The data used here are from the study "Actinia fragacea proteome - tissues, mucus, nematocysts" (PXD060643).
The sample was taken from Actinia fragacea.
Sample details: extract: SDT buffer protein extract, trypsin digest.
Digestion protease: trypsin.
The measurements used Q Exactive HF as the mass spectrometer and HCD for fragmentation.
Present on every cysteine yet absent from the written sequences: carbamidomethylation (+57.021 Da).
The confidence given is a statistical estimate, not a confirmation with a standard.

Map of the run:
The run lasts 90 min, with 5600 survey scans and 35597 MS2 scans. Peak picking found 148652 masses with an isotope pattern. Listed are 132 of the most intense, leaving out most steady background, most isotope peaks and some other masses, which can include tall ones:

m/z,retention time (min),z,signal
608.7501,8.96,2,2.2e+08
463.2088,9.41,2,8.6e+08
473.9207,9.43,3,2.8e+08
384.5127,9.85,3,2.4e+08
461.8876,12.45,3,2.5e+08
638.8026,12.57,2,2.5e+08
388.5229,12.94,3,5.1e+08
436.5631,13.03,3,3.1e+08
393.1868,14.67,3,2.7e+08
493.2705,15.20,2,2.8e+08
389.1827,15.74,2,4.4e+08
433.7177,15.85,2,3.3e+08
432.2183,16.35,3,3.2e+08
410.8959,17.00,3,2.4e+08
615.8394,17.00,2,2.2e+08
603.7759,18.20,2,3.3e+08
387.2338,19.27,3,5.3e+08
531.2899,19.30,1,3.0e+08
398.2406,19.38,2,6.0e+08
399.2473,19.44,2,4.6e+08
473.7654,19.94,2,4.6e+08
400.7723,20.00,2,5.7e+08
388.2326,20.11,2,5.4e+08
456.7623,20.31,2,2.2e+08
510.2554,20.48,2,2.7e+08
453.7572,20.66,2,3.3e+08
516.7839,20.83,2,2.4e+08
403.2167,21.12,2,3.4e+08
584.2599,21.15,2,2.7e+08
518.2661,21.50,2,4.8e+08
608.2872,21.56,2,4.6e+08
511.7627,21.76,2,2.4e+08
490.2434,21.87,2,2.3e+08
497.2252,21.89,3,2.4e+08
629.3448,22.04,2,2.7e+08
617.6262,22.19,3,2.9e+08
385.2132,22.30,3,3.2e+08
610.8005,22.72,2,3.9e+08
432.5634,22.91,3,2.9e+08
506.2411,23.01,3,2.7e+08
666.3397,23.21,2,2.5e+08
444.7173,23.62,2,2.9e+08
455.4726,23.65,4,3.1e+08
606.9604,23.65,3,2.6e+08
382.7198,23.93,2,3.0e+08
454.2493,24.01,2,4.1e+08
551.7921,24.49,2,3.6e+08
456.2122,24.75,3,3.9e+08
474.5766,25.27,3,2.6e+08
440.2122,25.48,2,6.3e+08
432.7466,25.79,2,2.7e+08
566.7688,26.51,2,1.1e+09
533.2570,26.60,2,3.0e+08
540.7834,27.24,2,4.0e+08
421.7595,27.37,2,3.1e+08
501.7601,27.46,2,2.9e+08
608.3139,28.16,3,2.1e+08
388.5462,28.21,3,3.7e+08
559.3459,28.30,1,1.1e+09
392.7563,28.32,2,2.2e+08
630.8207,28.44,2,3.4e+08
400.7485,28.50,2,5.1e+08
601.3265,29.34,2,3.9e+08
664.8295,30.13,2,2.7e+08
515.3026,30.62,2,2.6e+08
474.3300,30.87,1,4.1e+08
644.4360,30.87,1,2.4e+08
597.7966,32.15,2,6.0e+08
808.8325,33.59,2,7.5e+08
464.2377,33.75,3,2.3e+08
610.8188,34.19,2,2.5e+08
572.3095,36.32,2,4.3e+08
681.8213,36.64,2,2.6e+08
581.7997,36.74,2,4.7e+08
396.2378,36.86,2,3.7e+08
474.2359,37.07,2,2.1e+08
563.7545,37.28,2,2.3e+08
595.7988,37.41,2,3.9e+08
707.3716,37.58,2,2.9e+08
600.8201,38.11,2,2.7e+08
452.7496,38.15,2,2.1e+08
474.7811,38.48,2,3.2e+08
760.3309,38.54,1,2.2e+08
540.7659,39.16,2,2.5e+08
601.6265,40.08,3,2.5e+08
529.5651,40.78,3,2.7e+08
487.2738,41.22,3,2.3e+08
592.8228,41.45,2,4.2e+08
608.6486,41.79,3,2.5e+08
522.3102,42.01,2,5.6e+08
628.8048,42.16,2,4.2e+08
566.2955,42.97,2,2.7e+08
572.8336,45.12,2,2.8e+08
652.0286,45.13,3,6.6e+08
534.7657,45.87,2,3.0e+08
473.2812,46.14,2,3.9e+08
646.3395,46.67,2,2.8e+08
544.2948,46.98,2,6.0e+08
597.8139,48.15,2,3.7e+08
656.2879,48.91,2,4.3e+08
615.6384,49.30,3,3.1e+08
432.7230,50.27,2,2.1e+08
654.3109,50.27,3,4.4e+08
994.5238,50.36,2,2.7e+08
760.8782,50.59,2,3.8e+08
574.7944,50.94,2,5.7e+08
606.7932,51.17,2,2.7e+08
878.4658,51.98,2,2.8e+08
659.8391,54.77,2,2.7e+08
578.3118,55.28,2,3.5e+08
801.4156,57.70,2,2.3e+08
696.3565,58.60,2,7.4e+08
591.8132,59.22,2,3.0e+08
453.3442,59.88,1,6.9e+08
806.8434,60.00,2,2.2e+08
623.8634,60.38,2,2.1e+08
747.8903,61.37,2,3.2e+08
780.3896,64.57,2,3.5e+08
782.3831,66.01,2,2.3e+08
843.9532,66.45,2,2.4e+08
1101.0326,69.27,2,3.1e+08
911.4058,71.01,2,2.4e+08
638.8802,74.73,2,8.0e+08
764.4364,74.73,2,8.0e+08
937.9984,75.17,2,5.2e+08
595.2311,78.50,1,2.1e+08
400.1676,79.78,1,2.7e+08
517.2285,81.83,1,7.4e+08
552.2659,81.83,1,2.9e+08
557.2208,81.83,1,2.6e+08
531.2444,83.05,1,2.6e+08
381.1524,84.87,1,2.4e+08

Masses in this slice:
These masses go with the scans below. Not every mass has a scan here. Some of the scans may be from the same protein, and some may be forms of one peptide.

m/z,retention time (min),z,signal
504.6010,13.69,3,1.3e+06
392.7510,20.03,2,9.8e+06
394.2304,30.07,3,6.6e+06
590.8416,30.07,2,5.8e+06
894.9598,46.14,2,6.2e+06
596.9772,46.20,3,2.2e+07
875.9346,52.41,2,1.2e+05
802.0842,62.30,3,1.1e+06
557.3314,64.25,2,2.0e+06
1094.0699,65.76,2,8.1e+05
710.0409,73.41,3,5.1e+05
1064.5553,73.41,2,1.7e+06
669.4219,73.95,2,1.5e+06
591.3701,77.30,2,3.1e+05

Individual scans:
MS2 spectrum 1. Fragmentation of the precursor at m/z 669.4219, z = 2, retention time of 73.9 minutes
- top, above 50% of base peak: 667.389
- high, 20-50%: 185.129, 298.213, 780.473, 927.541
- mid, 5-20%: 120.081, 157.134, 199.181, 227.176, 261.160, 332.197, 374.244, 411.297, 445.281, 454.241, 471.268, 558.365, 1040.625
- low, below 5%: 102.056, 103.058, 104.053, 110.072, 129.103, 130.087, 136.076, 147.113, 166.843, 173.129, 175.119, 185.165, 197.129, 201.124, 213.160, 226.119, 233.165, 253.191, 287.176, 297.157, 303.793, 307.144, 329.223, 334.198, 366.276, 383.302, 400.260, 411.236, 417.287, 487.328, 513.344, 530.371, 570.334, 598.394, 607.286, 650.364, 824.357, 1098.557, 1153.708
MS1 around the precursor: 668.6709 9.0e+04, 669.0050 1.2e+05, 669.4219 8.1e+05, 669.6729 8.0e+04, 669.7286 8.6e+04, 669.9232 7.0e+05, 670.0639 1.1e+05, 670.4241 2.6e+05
Rank 1: AIIIFIPVPQAR
Confidence in the match: confident
Could also be: none in contention
Protein: 40S ribosomal protein S7 (LOC116296372, A0A6P8HXZ5, Actinia tenebrosa)
What each peak is:
y1: 175.12
y4: 471.27
y5: 570.33
y6: 667.39
y6(2+): 334.20
y7: 780.47
y8: 927.54
y9: 1040.63
y10: 1153.71
b2: 185.13
b3: 298.21
b4: 411.30
b5: 558.37
y4-17: 454.24
y6-17: 650.36
a2: 157.13
a4: 383.30
a5: 530.37
internal PV: 197.13
internal II-28: 199.18
internal PQ: 226.12
internal II: 227.18
internal IF-28: 233.17
internal IF: 261.16
internal PQA: 297.16
internal IIF: 374.24
internal IIIF: 487.33
F immonium: 120.08

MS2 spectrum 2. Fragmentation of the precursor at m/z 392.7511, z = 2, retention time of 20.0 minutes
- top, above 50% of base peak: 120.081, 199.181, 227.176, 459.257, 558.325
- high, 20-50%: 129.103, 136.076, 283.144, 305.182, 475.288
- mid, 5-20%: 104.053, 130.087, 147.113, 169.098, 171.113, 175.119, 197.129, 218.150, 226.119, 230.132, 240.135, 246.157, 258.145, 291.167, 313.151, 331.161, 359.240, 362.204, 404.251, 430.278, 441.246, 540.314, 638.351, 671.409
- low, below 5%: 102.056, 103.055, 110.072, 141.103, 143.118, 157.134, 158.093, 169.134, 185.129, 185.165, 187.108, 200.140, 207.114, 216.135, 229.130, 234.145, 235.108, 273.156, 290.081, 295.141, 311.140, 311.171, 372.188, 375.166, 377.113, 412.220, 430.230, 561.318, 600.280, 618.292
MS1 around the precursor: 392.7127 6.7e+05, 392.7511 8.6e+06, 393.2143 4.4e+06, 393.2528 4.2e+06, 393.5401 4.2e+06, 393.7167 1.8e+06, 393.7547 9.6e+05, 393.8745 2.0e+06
Rank 1: ILVPAGSK
Confidence in the match: confident
Could also be: none in contention
Protein: Acetyltransferase component of pyruvate dehydrogenase complex (LOC116297632, A0A6P8I1U6, Actinia tenebrosa)
What each peak is:
y1: 147.11
y2: 234.15
y3: 291.17
y4: 362.20
y5: 459.26
y5(2+): 230.13
y6: 558.33
y7: 671.41
b2: 227.18
y1-18: 129.10
y1-17: 130.09
y2-18: 216.14
y3-18: 273.16
y5-18: 441.25
y6-18: 540.31
a2: 199.18
internal PA-28: 141.10
internal PA: 169.10
internal VP-28: 169.13
internal VP: 197.13
internal PAG: 226.12
internal PAGS: 313.15
Probably mixed in: KLCESMAIAR, charge 3, m/z 393.54; its peaks: y1 175.12, y2 246.16, y3 359.24, y4 430.28, y5 561.32, b5 618.29

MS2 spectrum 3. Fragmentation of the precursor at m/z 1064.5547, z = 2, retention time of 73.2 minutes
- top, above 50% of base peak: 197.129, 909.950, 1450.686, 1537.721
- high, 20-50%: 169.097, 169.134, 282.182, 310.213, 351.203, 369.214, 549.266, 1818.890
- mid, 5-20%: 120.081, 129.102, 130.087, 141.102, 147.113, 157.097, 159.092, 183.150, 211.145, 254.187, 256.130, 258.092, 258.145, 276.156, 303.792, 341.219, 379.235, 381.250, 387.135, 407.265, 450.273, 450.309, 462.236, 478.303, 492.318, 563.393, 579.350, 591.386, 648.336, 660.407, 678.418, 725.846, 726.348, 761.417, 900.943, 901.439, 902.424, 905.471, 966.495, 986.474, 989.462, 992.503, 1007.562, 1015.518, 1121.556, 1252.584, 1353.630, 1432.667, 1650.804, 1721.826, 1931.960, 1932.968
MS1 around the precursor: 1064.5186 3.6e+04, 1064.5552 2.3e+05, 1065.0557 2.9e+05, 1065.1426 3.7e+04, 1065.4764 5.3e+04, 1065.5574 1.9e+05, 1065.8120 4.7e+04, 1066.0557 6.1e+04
Rank 1: VPLPALSPTMESGSIVSWEK
Confidence in the match: confident
Could also be: none in contention
Protein: Acetyltransferase component of pyruvate dehydrogenase complex (LOC116297632, A0A6P8I1U6, Actinia tenebrosa)
What each peak is:
y1: 147.11
y2: 276.16
y3: 462.24
y4: 549.27
y5: 648.34
y6: 761.42
y8: 905.47
y9: 992.50
y10: 1121.56
y11: 1252.58
y12: 1353.63
y13: 1450.69
y13(2+): 725.85
y14: 1537.72
y15: 1650.80
y16: 1721.83
y17: 1818.89
y17(2+): 909.95
y18: 1931.96
y18(2+): 966.50
b2: 197.13
b3: 310.21
b4: 407.27
b5: 478.30
b6: 591.39
b7: 678.42
b10: 1007.56
y1-18: 129.10
y1-17: 130.09
y2-18: 258.15
y13-18: 1432.67
y17-18(2+): 900.94
y17-17(2+): 901.44
b7-18: 660.41
a2: 169.13
a5: 450.31
a6: 563.39
internal PA-28: 141.10
internal PA: 169.10
internal PL-28: 183.15
internal PL: 211.15
internal LPA: 282.18
internal PALS: 369.21
internal PLPA: 379.24
internal PLPAL: 492.32
internal PLPALS: 579.35
W immonium: 159.09
y13(2+) isotope: 726.35
y18 isotope: 1932.97

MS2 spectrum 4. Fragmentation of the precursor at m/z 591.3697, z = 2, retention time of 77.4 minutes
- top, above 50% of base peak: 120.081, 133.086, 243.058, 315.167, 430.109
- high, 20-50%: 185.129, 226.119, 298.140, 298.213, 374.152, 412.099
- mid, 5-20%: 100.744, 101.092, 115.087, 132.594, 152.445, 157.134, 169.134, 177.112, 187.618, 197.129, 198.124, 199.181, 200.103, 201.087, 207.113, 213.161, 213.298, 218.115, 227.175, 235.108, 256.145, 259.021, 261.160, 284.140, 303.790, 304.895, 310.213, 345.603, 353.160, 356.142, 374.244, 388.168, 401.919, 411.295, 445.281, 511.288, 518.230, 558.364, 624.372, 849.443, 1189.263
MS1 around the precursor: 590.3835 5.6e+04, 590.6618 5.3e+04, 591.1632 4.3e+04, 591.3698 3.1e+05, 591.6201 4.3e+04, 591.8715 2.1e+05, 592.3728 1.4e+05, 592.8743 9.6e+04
Relative to scan 1, this peptide measures about 156.10 Da lighter. Shared peaks include that scan's b2, b3, b4 and b5. Moved by the same mass: scan 1's y4 to 315.17 (y3 here), y6 to 511.29 (y5 here), y7 to 624.37 (y6 here).
Rank 1: AIIIFIPVPQA
Confidence in the match: confident
Could also be: none in contention
Protein: 40S ribosomal protein S7 (LOC116296372, A0A6P8HXZ5, Actinia tenebrosa)
What each peak is:
y2: 218.12
y3: 315.17
y5: 511.29
y6: 624.37
b2: 185.13
b3: 298.21
b4: 411.30
b5: 558.36
y2-18: 200.10
y2-17: 201.09
y3-17: 298.14
a2: 157.13
internal IPV: 310.21
internal IIF: 374.24
F immonium: 120.08

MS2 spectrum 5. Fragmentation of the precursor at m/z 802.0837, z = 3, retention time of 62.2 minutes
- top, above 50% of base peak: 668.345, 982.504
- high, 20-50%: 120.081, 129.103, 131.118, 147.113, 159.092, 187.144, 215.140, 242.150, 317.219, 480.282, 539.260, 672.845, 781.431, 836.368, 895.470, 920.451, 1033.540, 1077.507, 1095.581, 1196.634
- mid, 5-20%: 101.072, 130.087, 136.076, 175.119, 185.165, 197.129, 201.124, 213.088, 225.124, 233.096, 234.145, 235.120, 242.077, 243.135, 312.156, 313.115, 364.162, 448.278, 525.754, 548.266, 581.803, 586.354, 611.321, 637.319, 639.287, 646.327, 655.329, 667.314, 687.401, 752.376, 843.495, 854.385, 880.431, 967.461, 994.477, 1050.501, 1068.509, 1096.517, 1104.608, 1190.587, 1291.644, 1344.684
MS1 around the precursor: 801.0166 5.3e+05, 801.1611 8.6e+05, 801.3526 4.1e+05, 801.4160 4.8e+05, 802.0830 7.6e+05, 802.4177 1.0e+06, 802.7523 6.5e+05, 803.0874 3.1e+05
Rank 1: LQPHEFQGGTITISNLGMYGIK
Confidence in the match: confident
Could also be: none in contention
Protein: Acetyltransferase component of pyruvate dehydrogenase complex (LOC116297632, A0A6P8I1U6, Actinia tenebrosa)
What each peak is:
y1: 147.11
y3: 317.22
y4: 480.28
y5: 611.32
y6: 668.35
y7: 781.43
y8: 895.47
y9: 982.50
y10: 1095.58
y11: 1196.63
y19(2+): 1033.54
b2: 242.15
b6: 752.38
b7: 880.43
b9: 994.48
b10(2+): 548.27
b12(2+): 655.33
y1-18: 129.10
y1-17: 130.09
b2-17: 225.12
b10-18: 1077.51
b10-18(2+): 539.26
b11-18: 1190.59
b12-18: 1291.64
b12-18(2+): 646.33
internal TI-28: 187.14
internal TI-18: 197.13
internal IS: 201.12
internal TI: 215.14
internal PH: 235.12
internal PHE: 364.16
internal PHEFQ: 639.29
Q immonium: 101.07
F immonium: 120.08
Y immonium: 136.08

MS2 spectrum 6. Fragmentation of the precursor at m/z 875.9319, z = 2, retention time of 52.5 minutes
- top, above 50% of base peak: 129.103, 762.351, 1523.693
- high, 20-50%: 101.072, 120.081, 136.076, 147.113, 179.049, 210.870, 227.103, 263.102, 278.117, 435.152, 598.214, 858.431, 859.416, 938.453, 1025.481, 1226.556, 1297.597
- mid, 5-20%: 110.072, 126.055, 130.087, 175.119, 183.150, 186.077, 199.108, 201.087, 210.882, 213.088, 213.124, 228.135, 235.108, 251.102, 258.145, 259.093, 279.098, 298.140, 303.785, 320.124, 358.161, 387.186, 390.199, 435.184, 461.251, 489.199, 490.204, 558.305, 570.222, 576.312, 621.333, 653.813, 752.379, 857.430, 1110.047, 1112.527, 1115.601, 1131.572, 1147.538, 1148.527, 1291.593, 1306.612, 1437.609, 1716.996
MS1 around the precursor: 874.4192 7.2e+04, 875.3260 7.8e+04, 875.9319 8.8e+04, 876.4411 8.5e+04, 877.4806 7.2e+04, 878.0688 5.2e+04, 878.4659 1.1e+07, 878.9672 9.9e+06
Rank 1: KVPEANSSWMGEFIR
Confidence in the match: confident
Could also be: none in contention
Protein: Acetyltransferase component of pyruvate dehydrogenase complex (LOC116297632, A0A6P8I1U6, Actinia tenebrosa)
What each peak is:
y1: 175.12
y5: 621.33
y6: 752.38
y7: 938.45
y8: 1025.48
y9: 1112.53
y10: 1226.56
y11: 1297.60
y13: 1523.69
y13(2+): 762.35
internal PEA: 298.14
internal EFI: 390.20
F immonium: 120.08

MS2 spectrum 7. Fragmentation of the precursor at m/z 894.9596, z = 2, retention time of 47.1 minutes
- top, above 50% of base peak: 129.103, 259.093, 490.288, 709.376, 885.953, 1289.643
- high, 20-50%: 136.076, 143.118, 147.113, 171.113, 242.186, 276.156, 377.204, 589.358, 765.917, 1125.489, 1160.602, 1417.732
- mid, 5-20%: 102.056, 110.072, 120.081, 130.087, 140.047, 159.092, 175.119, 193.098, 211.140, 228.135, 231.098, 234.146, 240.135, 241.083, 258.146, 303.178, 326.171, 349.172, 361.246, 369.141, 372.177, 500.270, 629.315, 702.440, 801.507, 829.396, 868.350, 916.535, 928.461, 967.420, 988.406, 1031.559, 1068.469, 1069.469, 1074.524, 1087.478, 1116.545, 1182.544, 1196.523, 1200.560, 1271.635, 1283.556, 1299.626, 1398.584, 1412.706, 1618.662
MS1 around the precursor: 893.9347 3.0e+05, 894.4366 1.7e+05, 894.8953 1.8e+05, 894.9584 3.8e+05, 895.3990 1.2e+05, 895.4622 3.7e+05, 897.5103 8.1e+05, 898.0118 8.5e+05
Rank 1: EEIKEEDDVLVLTEK
Confidence in the match: confident
Could also be: none in contention
Protein: Protein disulfide-isomerase (LOC116295368, A0A6P8I2E5, Actinia tenebrosa)
What each peak is:
y1: 147.11
y2: 276.16
y3: 377.20
y4: 490.29
y5: 589.36
y6: 702.44
y7: 801.51
y8: 916.54
y9: 1031.56
y10: 1160.60
y11: 1289.64
y12: 1417.73
y12(2+): 709.38
y13(2+): 765.92
b2: 259.09
b3: 372.18
b4: 500.27
b5: 629.32
b8: 988.41
b9: 1087.48
b10: 1200.56
b11: 1299.63
b12: 1412.71
y1-18: 129.10
y1-17: 130.09
y2-18: 258.15
y11-18: 1271.64
b2-18: 241.08
b9-18: 1069.47
b10-18: 1182.54
a1: 102.06
a2: 231.10
prec-18(2+): 885.95
internal IK: 242.19

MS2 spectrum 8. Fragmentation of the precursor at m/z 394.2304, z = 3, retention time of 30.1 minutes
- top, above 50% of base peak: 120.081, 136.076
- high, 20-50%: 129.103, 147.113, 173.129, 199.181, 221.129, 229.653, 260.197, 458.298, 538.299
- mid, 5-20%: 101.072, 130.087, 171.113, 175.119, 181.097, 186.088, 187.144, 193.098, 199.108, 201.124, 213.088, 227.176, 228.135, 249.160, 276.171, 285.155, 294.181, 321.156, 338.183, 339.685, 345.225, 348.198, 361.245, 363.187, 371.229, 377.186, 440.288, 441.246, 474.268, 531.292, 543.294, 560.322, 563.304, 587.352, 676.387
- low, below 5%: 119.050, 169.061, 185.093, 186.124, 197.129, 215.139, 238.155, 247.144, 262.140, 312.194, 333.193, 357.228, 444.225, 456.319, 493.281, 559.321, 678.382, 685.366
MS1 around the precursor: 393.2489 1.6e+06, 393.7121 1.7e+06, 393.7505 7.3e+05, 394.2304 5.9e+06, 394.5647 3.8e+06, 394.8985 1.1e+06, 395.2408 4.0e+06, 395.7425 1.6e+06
Rank 1: FKVQGYPTIK
Confidence in the match: confident
Could also be: none in contention
Protein: Protein disulfide-isomerase (LOC116295368, A0A6P8I2E5, Actinia tenebrosa)
What each peak is:
y1: 147.11
y2: 260.20
y3: 361.25
y4: 458.30
y4(2+): 229.65
y6: 678.38
b2: 276.17
b5: 560.32
y1-18: 129.10
y1-17: 130.09
y4-18: 440.29
b3-18: 357.23
b5-17: 543.29
internal PT-28: 171.11
internal PT-18: 181.10
internal QG: 186.09
internal TI-28: 187.14
internal TI-18: 197.13
internal PT: 199.11
internal TI: 215.14
internal VQ: 228.14
internal VQG: 285.16
internal PTI-18: 294.18
internal PTI: 312.19
Q immonium: 101.07
F immonium: 120.08
Y immonium: 136.08

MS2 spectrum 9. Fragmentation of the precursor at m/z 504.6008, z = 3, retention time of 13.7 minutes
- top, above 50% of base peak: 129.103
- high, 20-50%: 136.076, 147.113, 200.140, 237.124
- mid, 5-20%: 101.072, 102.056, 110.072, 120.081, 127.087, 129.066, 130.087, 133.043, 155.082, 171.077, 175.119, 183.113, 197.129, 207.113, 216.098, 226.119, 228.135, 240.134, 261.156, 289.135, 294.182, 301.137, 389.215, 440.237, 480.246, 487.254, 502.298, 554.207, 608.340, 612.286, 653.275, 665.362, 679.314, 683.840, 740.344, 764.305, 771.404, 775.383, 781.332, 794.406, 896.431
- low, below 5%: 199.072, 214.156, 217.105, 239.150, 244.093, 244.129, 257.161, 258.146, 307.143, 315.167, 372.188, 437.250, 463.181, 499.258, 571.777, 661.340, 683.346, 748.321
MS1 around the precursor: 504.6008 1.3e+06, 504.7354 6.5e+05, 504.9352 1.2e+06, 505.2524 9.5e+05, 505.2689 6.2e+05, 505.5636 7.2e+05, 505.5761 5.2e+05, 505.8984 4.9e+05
Rank 1: KQLNEQYKGEFK
Confidence in the match: confident
Could also be: none in contention
Protein: Acetyltransferase component of pyruvate dehydrogenase complex (LOC116297632, A0A6P8I1U6, Actinia tenebrosa)
What each peak is:
y1: 147.11
y2: 294.18
y4: 480.25
y5: 608.34
y6: 771.40
y9(2+): 571.78
b2: 257.16
b11(2+): 683.35
y1-18: 129.10
y1-17: 130.09
y11-17(2+): 683.84
b2-18: 239.15
b2-17: 240.13
internal KGE: 315.17
Q immonium: 101.07
E immonium: 102.06
F immonium: 120.08
Y immonium: 136.08

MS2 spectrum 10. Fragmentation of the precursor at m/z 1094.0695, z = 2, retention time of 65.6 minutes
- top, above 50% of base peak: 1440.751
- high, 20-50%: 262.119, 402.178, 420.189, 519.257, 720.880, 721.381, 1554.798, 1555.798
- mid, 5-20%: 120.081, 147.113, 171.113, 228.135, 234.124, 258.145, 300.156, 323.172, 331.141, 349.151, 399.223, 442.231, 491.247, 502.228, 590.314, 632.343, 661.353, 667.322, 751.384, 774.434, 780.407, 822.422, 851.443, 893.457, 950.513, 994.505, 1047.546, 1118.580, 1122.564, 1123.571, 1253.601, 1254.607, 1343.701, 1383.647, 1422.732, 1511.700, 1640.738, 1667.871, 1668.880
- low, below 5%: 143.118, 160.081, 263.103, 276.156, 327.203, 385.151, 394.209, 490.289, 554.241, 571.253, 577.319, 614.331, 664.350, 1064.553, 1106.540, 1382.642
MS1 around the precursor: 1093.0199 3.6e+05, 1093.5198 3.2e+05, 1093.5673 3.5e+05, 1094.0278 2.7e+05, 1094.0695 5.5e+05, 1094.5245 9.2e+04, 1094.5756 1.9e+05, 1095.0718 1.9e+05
Rank 1: NFSAVINPPQACILAVGGTEK via the M+1 peak
Confidence in the match: confident
Could also be: none in contention
Protein: Acetyltransferase component of pyruvate dehydrogenase complex (LOC116297632, A0A6P8I1U6, Actinia tenebrosa)
What each peak is:
y1: 147.11
y2: 276.16
y5: 491.25
y6: 590.31
y7: 661.35
y8: 774.43
y10: 1047.55
y11: 1118.58
y13: 1343.70
y14: 1440.75
y14(2+): 720.88
y15: 1554.80
y16: 1667.87
b2: 262.12
b3: 349.15
b4: 420.19
b5: 519.26
b6: 632.34
y2-18: 258.15
y14-18: 1422.73
b3-18: 331.14
b4-18: 402.18
b5-17: 502.23
b6-18: 614.33
b11-17: 1122.56
a2: 234.12
internal AV-28: 143.12
internal AV: 171.11
internal IN: 228.14
internal PPQ: 323.17
internal VIN: 327.20
internal PPQA: 394.21
internal PPQAC: 554.24
internal PPQACI: 667.32
F immonium: 120.08
y14(2+) isotope: 721.38
b11-17 isotope: 1123.57
y15 isotope: 1555.80
y16 isotope: 1668.88

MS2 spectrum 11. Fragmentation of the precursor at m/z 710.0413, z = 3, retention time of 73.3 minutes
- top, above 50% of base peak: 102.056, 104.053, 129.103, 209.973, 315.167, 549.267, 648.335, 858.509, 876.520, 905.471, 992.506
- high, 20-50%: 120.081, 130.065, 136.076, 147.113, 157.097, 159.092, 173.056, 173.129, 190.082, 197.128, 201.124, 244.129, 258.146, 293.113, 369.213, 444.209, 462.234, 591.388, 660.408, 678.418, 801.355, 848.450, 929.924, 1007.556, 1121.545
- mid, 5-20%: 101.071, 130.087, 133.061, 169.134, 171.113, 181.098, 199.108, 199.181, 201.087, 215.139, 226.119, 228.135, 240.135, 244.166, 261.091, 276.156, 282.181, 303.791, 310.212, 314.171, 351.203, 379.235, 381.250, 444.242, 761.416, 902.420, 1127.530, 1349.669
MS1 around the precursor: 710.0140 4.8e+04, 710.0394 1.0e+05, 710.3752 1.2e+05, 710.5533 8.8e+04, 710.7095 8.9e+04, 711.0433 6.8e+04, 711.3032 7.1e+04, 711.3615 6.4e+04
Same neutral mass as scan 3, at another charge and at about the same time. The peaks in common include that scan's y2, y3, y4, y5, y6, y8, y9 and y10.
Rank 1: VPLPALSPTMESGSIVSWEK
Confidence in the match: confident
Could also be: none in contention
Protein: Acetyltransferase component of pyruvate dehydrogenase complex (LOC116297632, A0A6P8I1U6, Actinia tenebrosa)
What each peak is:
y1: 147.11
y2: 276.16
y3: 462.23
y4: 549.27
y5: 648.34
y6: 761.42
y7: 848.45
y8: 905.47
y9: 992.51
y10: 1121.55
b2: 197.13
b3: 310.21
b6: 591.39
b7: 678.42
b9: 876.52
b10: 1007.56
y1-18: 129.10
y1-17: 130.09
y2-18: 258.15
b7-18: 660.41
b9-18: 858.51
b14-18: 1349.67
a2: 169.13
internal PT-28: 171.11
internal LS-28: 173.13
internal PT-18: 181.10
internal PT: 199.11
internal LS: 201.12
internal ME: 261.09
internal LPA: 282.18
internal PALS: 369.21
internal PLPA: 379.24
E immonium: 102.06
M immonium: 104.05
W immonium: 159.09

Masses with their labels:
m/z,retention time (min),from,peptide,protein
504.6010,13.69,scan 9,KQLNEQYKGEFK,Acetyltransferase component of pyruvate dehydrogenase complex (A0A6P8I1U6)
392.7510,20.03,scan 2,ILVPAGSK,Acetyltransferase component of pyruvate dehydrogenase complex (A0A6P8I1U6)
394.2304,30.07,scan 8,FKVQGYPTIK,Protein disulfide-isomerase (A0A6P8I2E5)
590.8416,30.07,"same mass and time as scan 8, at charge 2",FKVQGYPTIK,Protein disulfide-isomerase (A0A6P8I2E5)
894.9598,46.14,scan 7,EEIKEEDDVLVLTEK,Protein disulfide-isomerase (A0A6P8I2E5)
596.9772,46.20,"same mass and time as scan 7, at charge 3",EEIKEEDDVLVLTEK,Protein disulfide-isomerase (A0A6P8I2E5)
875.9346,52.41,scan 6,KVPEANSSWMGEFIR,Acetyltransferase component of pyruvate dehydrogenase complex (A0A6P8I1U6)
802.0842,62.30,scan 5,LQPHEFQGGTITISNLGMYGIK,Acetyltransferase component of pyruvate dehydrogenase complex (A0A6P8I1U6)
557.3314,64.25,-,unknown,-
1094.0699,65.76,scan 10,NFSAVINPPQACILAVGGTEK via the M+1 peak,Acetyltransferase component of pyruvate dehydrogenase complex (A0A6P8I1U6)
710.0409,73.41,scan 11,VPLPALSPTMESGSIVSWEK,Acetyltransferase component of pyruvate dehydrogenase complex (A0A6P8I1U6)
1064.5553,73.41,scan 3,VPLPALSPTMESGSIVSWEK,Acetyltransferase component of pyruvate dehydrogenase complex (A0A6P8I1U6)
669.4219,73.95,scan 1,AIIIFIPVPQAR,40S ribosomal protein S7 (A0A6P8HXZ5)
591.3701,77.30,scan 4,AIIIFIPVPQA,40S ribosomal protein S7 (A0A6P8HXZ5)

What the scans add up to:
- Scans 1 and 4: 2 peptides of 40S ribosomal protein S7 (LOC116296372, A0A6P8HXZ5, Actinia tenebrosa). These scans cover residues 58-69 of its 191 residues.
- Scans 2, 3, 5, 6, 9, 10 and 11: 6 peptides of Acetyltransferase component of pyruvate dehydrogenase complex (LOC116297632, A0A6P8I1U6, Actinia tenebrosa). These scans cover residues 72-91, 126-133, 312-323, 340-354 and 403-445 of its 498 residues.
- Scans 7 and 8: 2 peptides of Protein disulfide-isomerase (LOC116295368, A0A6P8I2E5, Actinia tenebrosa). These scans cover residues 18-32 and 94-103 of its 517 residues.